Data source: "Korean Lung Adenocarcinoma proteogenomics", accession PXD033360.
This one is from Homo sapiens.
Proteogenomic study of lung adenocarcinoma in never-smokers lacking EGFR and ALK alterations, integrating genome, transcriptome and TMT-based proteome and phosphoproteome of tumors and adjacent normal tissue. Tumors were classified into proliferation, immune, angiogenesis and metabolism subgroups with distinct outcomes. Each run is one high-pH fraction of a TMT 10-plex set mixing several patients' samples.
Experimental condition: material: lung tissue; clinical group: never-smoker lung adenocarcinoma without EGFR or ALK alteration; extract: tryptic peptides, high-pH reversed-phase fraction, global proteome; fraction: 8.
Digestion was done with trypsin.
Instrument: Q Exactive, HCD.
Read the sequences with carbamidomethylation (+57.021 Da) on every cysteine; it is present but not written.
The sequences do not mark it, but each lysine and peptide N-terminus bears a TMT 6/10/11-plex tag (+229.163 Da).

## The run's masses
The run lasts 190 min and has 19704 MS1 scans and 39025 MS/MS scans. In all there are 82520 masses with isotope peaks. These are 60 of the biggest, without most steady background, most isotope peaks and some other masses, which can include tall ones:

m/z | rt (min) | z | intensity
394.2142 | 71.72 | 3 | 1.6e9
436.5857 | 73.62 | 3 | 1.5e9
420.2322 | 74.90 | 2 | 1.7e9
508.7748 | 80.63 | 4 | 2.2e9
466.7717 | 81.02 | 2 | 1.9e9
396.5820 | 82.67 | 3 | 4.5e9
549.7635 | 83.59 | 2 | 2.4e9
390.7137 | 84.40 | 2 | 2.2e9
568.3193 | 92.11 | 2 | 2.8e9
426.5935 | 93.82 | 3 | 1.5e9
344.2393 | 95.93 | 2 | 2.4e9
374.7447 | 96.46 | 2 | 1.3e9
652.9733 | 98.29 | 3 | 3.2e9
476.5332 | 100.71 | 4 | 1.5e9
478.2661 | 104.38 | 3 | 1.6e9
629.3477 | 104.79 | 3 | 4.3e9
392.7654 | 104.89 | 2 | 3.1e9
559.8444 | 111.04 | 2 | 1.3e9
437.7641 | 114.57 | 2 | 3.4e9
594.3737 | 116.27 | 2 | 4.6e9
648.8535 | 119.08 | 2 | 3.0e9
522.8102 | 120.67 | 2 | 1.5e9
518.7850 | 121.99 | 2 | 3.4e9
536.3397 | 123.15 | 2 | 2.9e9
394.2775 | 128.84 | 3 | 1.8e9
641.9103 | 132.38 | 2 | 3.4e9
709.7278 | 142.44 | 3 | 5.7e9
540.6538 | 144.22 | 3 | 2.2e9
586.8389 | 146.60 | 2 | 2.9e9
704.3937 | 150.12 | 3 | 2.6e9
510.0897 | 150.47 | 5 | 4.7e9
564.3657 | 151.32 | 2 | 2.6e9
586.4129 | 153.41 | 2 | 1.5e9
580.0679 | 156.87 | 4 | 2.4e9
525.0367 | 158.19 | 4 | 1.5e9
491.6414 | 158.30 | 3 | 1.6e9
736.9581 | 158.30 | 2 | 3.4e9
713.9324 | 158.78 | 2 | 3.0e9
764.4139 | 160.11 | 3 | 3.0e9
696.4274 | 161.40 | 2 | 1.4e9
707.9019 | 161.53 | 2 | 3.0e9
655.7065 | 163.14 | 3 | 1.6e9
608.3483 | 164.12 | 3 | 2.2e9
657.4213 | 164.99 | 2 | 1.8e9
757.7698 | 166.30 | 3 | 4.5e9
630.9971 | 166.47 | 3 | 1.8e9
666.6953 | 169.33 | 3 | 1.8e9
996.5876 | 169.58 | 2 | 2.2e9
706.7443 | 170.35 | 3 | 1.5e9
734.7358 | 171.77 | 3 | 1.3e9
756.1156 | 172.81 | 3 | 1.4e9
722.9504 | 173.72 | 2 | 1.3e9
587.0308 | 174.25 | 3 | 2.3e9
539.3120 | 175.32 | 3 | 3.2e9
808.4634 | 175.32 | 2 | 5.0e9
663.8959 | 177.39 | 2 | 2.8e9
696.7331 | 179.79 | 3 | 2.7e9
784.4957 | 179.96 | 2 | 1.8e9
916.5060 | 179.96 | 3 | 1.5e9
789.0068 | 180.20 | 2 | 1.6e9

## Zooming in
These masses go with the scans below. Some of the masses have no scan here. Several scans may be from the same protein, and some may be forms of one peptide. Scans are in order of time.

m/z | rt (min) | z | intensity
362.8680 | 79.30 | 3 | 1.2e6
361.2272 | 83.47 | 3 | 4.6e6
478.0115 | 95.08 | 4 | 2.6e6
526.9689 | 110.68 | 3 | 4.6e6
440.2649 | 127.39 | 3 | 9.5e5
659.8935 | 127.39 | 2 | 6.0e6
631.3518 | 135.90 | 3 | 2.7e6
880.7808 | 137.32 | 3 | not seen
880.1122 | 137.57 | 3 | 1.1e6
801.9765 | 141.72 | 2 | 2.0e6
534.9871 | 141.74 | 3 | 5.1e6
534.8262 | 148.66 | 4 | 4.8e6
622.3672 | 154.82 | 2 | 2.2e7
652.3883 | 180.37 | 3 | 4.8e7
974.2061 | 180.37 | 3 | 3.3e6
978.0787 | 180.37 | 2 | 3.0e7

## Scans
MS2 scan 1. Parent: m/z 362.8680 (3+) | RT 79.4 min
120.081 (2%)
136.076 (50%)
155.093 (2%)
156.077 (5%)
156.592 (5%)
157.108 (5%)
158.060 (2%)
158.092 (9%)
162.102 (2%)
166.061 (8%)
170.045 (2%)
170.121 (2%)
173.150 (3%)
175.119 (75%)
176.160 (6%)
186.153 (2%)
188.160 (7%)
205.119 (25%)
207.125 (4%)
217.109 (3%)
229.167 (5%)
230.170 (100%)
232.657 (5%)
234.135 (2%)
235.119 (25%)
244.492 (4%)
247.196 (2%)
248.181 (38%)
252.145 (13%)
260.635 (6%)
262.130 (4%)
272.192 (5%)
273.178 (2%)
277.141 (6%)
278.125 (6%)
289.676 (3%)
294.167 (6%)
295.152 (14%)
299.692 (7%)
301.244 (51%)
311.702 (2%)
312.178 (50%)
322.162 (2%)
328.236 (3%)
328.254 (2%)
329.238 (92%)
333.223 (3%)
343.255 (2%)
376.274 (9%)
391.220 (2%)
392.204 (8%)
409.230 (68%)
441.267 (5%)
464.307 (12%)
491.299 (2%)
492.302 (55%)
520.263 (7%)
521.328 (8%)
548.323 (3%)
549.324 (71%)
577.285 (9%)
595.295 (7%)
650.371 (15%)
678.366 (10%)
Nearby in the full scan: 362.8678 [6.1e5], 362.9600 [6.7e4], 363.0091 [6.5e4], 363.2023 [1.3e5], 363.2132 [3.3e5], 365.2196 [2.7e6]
Interpreted peaks:
136.076 Y immonium
156.592 y2^2
157.108 y1-H2O
158.092 y1-NH3
175.119 y1
205.119 y3^2
207.125 internal PH-CO
230.170 cleaved tag
235.119 internal PH
260.635 y4-H2O^2
294.167 y2-H2O
295.152 y2-NH3
301.244 a1
312.178 y2
329.238 b1
391.220 y3-H2O
392.204 y3-NH3
409.230 y3
464.307 a2
492.302 b2
520.263 y4-H2O
521.328 a3
549.324 b3
577.285 y5-H2O
595.295 y5
650.371 a4
678.366 b4
Matches:
1. VYGEPHR, probability 99%
Protein: Protein transport protein Sec24A (SEC24A, O95486)

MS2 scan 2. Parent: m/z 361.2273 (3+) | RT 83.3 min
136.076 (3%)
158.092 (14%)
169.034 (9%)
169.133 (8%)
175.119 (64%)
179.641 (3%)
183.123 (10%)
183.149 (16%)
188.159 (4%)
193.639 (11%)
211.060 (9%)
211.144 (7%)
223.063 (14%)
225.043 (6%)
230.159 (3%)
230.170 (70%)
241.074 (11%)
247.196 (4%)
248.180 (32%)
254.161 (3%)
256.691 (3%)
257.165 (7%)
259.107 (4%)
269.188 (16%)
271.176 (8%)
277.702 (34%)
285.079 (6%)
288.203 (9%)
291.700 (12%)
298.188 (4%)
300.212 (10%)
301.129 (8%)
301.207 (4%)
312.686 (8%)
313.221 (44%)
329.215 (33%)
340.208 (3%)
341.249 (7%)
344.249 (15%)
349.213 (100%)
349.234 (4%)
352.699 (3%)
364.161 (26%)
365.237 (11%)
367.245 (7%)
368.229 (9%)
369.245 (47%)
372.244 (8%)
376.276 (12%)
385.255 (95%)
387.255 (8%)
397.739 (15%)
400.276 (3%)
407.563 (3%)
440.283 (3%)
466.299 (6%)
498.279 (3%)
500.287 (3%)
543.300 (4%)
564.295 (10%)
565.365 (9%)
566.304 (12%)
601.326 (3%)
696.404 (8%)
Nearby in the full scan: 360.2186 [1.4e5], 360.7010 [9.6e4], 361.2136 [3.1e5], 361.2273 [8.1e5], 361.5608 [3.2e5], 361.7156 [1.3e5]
Interpreted peaks:
158.092 y1-NH3
175.119 y1
193.639 b1^2
230.170 cleaved tag
271.176 y2-NH3
288.203 y2
291.700 b3^2
340.208 b4-H2O^2
349.213 b4^2
367.245 y3-H2O
368.229 y3-NH3
385.255 y3
397.739 b5^2
466.299 b2-NH3
500.287 y4
565.365 b3-NH3
696.404 y6
Matches:
1. RPVDPIR, probability 99%
Protein: ATP-dependent RNA helicase SUPV3L1, mitochondrial (SUPV3L1, Q8IYB8)

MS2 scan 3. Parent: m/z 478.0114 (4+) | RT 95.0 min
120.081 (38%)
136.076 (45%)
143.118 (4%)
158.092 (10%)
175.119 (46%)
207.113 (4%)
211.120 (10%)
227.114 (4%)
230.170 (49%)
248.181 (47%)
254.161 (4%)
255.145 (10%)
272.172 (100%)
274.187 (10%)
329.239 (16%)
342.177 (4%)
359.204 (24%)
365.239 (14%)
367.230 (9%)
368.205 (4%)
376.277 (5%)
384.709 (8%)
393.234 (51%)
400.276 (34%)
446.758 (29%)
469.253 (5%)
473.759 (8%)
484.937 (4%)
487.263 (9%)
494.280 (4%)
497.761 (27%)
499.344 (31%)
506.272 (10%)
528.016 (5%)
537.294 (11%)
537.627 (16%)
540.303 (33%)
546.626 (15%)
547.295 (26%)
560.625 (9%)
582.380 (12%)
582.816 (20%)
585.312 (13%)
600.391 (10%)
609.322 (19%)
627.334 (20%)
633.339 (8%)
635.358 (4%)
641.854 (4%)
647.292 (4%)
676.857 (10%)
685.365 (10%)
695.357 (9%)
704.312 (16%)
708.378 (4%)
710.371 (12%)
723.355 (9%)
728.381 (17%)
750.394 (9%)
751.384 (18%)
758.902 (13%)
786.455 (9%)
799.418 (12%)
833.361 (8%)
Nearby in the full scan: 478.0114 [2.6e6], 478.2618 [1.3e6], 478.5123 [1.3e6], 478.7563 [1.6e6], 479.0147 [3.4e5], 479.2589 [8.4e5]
Interpreted peaks:
120.081 F immonium
136.076 Y immonium
158.092 y1-NH3
175.119 y1
230.170 cleaved tag
254.161 y2-H2O
255.145 y2-NH3
272.172 y2
365.239 a1
368.205 internal PGRG
384.709 y7^2
393.234 b1
473.759 precursor-NH3^4
497.761 y9-NH3^2
506.272 y9^2
540.303 b2
546.626 b13^3
547.295 y10-NH3^2
582.816 y11-NH3^2
609.322 b3-H2O
627.334 b3
633.339 y12-NH3^2
641.854 y12^2
676.857 y13-NH3^2
685.365 y13^2
710.371 b4-H2O
728.381 b4
750.394 y7-H2O
751.384 y7-NH3
758.902 y14^2
799.418 b5
Matches:
1. YFSTAVSRPGRGEPR, probability 98%
Protein: HLA class I histocompatibility antigen, alpha chain F (HLA-F, P30511)
Looks chimeric with: VAVTEGCQPSR (3+), giving y3 359.204, b2 400.276, y4 487.263, b3 499.344, b4 600.391, y5 647.292, y6 704.312, b6 786.455, y7 833.361

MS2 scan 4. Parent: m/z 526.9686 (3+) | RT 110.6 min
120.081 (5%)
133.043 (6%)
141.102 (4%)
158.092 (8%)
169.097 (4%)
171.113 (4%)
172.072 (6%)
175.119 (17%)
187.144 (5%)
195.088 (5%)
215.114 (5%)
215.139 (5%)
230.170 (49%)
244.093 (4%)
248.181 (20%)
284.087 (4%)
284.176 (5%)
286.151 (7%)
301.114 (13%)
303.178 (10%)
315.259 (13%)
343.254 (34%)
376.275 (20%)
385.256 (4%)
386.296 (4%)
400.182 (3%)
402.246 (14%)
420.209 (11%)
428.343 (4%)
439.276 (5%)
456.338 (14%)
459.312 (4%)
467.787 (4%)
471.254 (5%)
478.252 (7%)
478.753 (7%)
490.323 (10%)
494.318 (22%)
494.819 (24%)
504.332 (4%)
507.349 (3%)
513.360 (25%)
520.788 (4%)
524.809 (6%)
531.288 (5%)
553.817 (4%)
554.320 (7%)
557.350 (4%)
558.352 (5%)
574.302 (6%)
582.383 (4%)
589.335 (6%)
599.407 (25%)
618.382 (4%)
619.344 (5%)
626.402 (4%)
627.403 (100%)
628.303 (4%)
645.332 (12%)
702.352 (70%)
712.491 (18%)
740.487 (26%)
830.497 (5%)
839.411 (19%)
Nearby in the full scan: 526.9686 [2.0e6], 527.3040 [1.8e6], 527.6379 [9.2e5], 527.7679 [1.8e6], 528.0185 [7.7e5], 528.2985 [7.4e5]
Interpreted peaks:
158.092 y1-NH3
171.113 internal IG
172.072 internal GN
175.119 y1
195.088 internal HG
215.114 y2-NH3
230.170 cleaved tag
244.093 internal NE
286.151 y3-NH3
301.114 internal GNE
303.178 y3
315.259 a1
343.254 b1
400.182 internal GNEV
402.246 y4
420.209 y8^2
428.343 a2
439.276 b6^2
456.338 b2
467.787 b7^2
513.360 b3
524.809 b8^2
531.288 y5
589.335 b9^2
599.407 a4
627.403 b4
628.303 y6-NH3
645.332 y6
702.352 y7
712.491 a5
740.487 b5
839.411 y8
Matches:
1. LIGNIHGNEVAGR, probability 99%
Protein: Carboxypeptidase Z (CPZ, Q66K79)

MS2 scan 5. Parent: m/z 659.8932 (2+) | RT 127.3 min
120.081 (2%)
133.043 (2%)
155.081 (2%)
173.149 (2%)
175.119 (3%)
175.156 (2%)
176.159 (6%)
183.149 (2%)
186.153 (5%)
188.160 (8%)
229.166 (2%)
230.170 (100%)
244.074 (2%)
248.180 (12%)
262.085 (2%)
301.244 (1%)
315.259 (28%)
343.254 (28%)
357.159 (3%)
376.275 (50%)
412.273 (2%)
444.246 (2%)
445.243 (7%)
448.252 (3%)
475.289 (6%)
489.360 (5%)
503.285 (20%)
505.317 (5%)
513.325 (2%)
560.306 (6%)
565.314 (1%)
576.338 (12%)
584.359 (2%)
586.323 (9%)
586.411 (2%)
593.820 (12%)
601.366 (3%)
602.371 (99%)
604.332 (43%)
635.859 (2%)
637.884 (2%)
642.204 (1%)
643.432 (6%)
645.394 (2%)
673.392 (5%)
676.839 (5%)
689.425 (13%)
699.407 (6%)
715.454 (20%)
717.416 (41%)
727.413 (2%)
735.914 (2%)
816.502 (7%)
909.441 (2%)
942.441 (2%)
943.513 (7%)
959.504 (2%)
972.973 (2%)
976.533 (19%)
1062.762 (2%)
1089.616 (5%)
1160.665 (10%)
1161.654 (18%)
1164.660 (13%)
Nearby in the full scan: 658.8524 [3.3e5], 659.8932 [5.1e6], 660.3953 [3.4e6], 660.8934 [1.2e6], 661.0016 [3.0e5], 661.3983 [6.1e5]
Interpreted peaks:
133.043 C(cam) immonium
230.170 cleaved tag
244.074 internal CT-H2O
262.085 internal CT
315.259 a1
343.254 b1
376.275 y1
475.289 a2
503.285 b2
505.317 y2
576.338 a3
584.359 y3-H2O
586.323 b3-H2O
602.371 y3
604.332 b3
689.425 a4
699.407 b4-H2O
715.454 y4
717.416 b4
816.502 y5
943.513 b6
959.504 y6-NH3
976.533 y6
Matches:
1. ICTLPEK, probability 99%
Protein: Protein FAM91A1 (FAM91A1, Q658Y4)

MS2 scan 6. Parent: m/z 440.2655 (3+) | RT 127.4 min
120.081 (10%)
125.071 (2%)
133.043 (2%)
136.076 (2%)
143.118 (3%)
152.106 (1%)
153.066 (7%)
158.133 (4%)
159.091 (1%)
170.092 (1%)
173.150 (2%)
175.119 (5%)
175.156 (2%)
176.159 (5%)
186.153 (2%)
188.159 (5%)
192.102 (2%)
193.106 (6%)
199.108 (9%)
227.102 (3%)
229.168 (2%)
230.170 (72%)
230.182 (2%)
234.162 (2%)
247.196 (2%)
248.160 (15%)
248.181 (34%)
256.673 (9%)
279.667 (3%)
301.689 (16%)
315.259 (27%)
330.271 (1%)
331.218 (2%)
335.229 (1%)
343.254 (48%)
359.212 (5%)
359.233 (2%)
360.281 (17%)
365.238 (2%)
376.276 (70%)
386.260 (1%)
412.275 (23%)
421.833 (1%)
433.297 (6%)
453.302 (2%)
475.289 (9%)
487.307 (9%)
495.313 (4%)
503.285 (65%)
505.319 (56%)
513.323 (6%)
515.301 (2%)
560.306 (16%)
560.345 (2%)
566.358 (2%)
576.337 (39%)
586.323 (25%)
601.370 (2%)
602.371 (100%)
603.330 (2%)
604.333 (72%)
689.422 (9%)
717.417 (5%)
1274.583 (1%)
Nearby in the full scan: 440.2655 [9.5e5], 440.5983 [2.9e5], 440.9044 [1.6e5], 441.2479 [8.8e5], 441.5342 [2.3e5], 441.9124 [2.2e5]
The same neutral mass as scan 5, at another charge and at about the same time. Recurring here: scan 5's b1, b2, b3, b4, y1, y2 and y3.
Interpreted peaks:
133.043 C(cam) immonium
199.108 internal PE-CO
227.102 internal PE
230.170 cleaved tag
301.689 y3^2
315.259 a1
343.254 b1
376.276 y1
475.289 a2
487.307 y2-H2O
503.285 b2
505.319 y2
576.337 a3
586.323 b3-H2O
602.371 y3
604.333 b3
689.422 a4
717.417 b4
Matches:
1. ICTLPEK, probability 98%
Protein: Protein FAM91A1 (FAM91A1, Q658Y4)

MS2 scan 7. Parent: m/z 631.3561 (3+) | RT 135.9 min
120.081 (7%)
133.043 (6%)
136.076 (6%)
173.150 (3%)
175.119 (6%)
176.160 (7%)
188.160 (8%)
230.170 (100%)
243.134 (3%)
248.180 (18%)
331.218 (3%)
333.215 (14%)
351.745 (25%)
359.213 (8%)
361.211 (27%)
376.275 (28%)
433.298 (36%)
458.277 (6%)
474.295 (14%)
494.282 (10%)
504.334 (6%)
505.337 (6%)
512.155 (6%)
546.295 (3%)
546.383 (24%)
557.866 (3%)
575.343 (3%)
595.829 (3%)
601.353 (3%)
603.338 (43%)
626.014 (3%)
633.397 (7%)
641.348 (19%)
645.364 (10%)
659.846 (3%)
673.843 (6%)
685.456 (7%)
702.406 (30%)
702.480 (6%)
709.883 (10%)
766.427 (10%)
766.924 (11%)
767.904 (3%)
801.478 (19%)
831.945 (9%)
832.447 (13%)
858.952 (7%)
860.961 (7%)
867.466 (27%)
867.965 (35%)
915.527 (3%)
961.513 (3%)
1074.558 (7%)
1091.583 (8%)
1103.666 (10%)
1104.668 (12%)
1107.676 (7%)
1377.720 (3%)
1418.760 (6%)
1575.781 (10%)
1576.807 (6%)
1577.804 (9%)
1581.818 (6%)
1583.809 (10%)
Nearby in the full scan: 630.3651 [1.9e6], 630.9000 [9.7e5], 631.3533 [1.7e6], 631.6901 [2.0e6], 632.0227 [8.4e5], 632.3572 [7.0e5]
Interpreted peaks:
133.043 C(cam) immonium
230.170 cleaved tag
243.134 internal IE
333.215 a1
351.745 y4^2
361.211 b1
376.275 y1
433.298 y2
474.295 b2
546.295 y7^2
546.383 y3
575.343 a3
595.829 y8^2
603.338 b3
645.364 y9^2
673.843 b9^2
685.456 y4-NH3
702.406 b4
702.480 y4
709.883 y10^2
766.427 y11^2
766.924 y11^2 M+1
801.478 b5
961.513 b6
1074.558 y7-NH3
1091.583 y7
1418.760 y10
Matches:
1. MIEVVCNDRLGK, probability 99%
Protein: Ubiquitin-like protein 5 (UBL5, Q9BZL1)

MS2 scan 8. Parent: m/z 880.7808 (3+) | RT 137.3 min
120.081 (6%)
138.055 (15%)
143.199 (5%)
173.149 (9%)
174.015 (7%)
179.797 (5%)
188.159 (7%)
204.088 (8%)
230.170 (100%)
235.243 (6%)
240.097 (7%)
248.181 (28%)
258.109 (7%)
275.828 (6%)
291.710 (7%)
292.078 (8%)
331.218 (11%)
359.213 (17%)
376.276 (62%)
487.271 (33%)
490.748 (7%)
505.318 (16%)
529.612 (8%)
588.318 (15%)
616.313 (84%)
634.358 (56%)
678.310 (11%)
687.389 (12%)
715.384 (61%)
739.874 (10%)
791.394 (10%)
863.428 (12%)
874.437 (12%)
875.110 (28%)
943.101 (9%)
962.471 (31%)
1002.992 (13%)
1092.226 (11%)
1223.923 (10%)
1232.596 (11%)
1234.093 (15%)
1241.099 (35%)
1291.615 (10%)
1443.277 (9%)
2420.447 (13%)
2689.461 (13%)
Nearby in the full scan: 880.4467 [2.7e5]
Interpreted peaks:
120.081 F immonium
230.170 cleaved tag
240.097 internal QE-H2O
258.109 internal QE
331.218 a1
359.213 b1
376.276 y1
487.271 b2
505.318 y2
588.318 a3
616.313 b3
634.358 y3
687.389 a4
715.384 b4
863.428 y5
874.437 precursor-NH3^3
962.471 y14^2
1002.992 b15^2
Matches:
1. EQEVPTFTELSRENDEEK via the M+2 peak, probability 90%
Protein: DNA/RNA-binding protein KIN17 (KIN, O60870)

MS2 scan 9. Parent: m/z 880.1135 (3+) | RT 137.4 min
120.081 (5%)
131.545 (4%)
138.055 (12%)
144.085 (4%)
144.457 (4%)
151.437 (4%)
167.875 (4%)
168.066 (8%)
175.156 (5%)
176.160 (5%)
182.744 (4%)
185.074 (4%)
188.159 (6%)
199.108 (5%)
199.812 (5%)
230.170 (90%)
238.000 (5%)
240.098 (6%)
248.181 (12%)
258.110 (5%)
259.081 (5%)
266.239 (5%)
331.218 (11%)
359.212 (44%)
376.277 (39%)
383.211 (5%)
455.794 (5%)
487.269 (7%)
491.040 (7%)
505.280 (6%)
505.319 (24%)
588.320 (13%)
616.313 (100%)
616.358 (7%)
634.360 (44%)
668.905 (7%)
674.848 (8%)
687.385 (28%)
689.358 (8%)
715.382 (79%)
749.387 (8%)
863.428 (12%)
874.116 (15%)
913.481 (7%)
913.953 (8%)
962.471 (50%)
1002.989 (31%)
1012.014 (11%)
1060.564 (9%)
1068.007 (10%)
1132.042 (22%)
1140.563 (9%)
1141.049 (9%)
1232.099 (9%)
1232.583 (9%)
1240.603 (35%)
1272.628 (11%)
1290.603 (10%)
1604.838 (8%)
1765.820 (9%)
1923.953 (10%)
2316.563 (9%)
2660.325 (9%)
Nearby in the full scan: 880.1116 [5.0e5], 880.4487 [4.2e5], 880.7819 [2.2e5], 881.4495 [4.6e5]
Interpreted peaks:
120.081 F immonium
199.108 internal PT
230.170 cleaved tag
240.098 internal QE-H2O
258.110 internal QE
331.218 a1
359.212 b1
376.277 y1
487.269 b2
505.319 y2
588.320 a3
616.313 b3
634.360 y3
674.848 y9^2
687.385 a4
715.382 b4
749.387 y4
863.428 y5
874.116 precursor-H2O^3
913.481 b6
913.953 y13^2
962.471 y14^2
1002.989 b15^2
1012.014 y15^2
1132.042 b17^2
1140.563 y17^2
1272.628 b9-H2O
1923.953 y14
Matches:
1. EQEVPTFTELSRENDEEK, probability 99%
Protein: DNA/RNA-binding protein KIN17 (KIN, O60870)

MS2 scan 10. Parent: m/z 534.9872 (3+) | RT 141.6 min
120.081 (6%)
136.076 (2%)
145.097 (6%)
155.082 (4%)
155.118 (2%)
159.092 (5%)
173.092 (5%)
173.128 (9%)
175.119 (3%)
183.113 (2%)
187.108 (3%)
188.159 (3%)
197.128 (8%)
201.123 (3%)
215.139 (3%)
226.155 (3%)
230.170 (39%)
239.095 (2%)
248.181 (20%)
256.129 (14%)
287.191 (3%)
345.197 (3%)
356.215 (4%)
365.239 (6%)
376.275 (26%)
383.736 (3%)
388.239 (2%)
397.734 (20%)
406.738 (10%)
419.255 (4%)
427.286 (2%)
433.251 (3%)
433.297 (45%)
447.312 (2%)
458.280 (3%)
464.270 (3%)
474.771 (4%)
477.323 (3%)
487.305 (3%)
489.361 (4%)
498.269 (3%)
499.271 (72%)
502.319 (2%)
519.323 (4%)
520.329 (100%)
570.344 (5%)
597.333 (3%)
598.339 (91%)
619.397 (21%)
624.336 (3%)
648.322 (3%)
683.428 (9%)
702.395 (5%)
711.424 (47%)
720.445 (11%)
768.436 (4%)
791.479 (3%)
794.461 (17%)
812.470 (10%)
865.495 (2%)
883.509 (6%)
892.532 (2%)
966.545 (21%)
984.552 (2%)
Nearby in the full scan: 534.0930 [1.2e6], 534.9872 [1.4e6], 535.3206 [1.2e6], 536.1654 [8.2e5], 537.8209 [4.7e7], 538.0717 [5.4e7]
Interpreted peaks:
145.097 internal TA-CO
155.082 internal TA-H2O
173.092 internal TA
173.128 internal TV-CO
183.113 internal TV-H2O
187.108 internal VS
197.128 internal LT-H2O
201.123 internal TV
215.139 internal LT
230.170 cleaved tag
287.191 b1
376.275 y1
433.297 y2
499.271 b3
502.319 y3-H2O
520.329 y3
570.344 a4
598.339 b4
619.397 y4
683.428 a5
711.424 b5
720.445 y5
791.479 y6
794.461 b6-H2O
812.470 b6
865.495 b7-H2O
883.509 b7
892.532 y7
966.545 b8-H2O
984.552 b8
Matches:
1. GPDVLTATVSGK, probability 99%
Protein: Inter-alpha-trypsin inhibitor heavy chain H4 (ITIH4, Q14624)

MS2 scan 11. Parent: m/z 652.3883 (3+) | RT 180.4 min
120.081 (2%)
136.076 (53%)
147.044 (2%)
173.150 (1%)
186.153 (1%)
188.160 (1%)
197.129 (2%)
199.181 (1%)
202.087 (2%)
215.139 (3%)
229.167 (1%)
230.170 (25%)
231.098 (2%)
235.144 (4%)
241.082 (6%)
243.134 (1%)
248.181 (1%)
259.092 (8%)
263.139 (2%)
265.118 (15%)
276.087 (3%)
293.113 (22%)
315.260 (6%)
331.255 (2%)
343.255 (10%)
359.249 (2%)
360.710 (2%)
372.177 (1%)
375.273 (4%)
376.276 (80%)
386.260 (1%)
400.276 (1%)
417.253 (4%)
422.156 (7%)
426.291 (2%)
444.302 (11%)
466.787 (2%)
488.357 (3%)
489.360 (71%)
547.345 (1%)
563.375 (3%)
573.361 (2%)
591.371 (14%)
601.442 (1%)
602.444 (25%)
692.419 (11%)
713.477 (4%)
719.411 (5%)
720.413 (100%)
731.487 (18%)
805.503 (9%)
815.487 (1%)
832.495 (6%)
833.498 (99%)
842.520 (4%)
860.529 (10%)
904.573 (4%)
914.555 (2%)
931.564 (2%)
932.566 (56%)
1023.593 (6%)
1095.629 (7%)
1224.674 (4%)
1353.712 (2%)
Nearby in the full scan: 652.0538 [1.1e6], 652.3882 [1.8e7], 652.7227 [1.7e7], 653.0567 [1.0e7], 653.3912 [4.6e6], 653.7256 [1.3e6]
Interpreted peaks:
120.081 F immonium
136.076 Y immonium
215.139 internal EL-CO
230.170 cleaved tag
231.098 internal EE-CO
235.144 internal VY-CO
241.082 internal EE-H2O
243.134 internal EL
259.092 internal EE
263.139 internal VY
265.118 internal YE-CO
293.113 internal YE
315.260 a1
343.255 b1
359.249 y1-NH3
372.177 internal EEL
376.276 y1
422.156 internal YEE
426.291 b2-H2O
444.302 b2
489.360 y2
563.375 a3
573.361 b3-H2O
591.371 b3
602.444 y3
692.419 a4
713.477 y4-H2O
720.413 b4
731.487 y4
805.503 a5
815.487 b5-H2O
833.498 b5
842.520 y5-H2O
860.529 y5
904.573 a6
914.555 b6-H2O
932.566 b6
1023.593 y6
1095.629 b7
1224.674 b8
1353.712 b9
Matches:
1. ITFELVYEELLK, probability 99%
Protein: Inter-alpha-trypsin inhibitor heavy chain H4 (ITIH4, Q14624)

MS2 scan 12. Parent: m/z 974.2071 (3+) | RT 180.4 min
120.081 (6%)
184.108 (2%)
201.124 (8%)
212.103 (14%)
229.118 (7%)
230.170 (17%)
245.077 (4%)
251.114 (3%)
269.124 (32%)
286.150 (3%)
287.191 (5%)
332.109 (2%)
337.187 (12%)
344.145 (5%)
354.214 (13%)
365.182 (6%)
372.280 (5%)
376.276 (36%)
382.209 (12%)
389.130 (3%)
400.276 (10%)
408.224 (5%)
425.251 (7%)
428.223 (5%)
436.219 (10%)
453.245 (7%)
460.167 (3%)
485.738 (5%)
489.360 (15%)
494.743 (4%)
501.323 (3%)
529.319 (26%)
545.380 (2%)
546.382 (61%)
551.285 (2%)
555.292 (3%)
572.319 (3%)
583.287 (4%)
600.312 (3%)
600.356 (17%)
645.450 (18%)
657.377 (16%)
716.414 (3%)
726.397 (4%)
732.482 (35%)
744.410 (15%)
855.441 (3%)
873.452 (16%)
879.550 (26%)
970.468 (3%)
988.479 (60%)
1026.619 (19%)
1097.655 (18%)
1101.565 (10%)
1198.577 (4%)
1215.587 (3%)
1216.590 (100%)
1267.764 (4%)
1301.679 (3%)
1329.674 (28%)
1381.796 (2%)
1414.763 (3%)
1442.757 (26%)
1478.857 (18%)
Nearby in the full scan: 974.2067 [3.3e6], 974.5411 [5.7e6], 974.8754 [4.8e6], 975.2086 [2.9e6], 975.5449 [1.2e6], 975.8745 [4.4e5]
Interpreted peaks:
120.081 F immonium
184.108 internal PN-CO
201.124 internal DI-CO
212.103 internal PN
229.118 internal DI
230.170 cleaved tag
245.077 internal ED
269.124 internal PNG
287.191 b1
332.109 internal SED
344.145 internal DID
372.280 a2
376.276 y1
382.209 internal LPNG
389.130 internal GSED
400.276 b2
453.245 internal PNGLA
489.360 y2
501.323 a3
529.319 b3
546.382 y3
600.312 internal PNGLAF
600.356 b4
645.450 y4
657.377 b5
716.414 a6
726.397 b6-H2O
732.482 y5
744.410 b6
855.441 b7-H2O
873.452 b7
879.550 y6
970.468 b8-H2O
988.479 b8
1026.619 y7
1097.655 y8
1101.565 b9
1198.577 b10-H2O
1216.590 b10
1267.764 y10
1301.679 a11
1329.674 b11
1381.796 y11
1414.763 a12
1442.757 b12
1478.857 y12
Matches:
1. GIEAGSEDIDILPNGLAFFSVGLK, probability 99%
Protein: Serum paraoxonase/arylesterase 2 (PON2, Q15165)

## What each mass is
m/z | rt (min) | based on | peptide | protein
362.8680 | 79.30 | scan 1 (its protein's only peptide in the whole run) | VYGEPHR | SEC24A (rests on one peptide)
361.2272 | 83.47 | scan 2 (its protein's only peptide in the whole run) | RPVDPIR | SUPV3L1 (rests on one peptide)
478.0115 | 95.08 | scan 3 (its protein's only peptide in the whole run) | YFSTAVSRPGRGEPR | HLA-F (rests on one peptide)
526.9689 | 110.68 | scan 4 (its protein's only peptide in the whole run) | LIGNIHGNEVAGR | CPZ (rests on one peptide)
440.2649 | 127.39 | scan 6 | ICTLPEK | FAM91A1
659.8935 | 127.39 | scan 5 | ICTLPEK | FAM91A1
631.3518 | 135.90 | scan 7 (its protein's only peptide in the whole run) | MIEVVCNDRLGK | UBL5 (rests on one peptide)
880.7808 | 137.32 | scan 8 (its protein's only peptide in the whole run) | EQEVPTFTELSRENDEEK via the M+2 peak | KIN (rests on one peptide)
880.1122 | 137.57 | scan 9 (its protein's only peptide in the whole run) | EQEVPTFTELSRENDEEK | KIN (rests on one peptide)
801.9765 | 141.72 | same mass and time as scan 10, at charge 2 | GPDVLTATVSGK | ITIH4
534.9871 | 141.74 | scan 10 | GPDVLTATVSGK | ITIH4
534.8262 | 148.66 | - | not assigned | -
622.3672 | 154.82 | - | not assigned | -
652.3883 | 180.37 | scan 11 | ITFELVYEELLK | ITIH4
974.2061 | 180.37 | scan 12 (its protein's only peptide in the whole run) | GIEAGSEDIDILPNGLAFFSVGLK | PON2 (rests on one peptide)
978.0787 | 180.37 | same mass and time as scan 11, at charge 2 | ITFELVYEELLK | ITIH4

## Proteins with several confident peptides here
- Scans 10 and 11: 2 peptides of Inter-alpha-trypsin inhibitor heavy chain H4 (ITIH4, Q14624). These scans cover residues 140-151 and 501-512 of its 930 residues.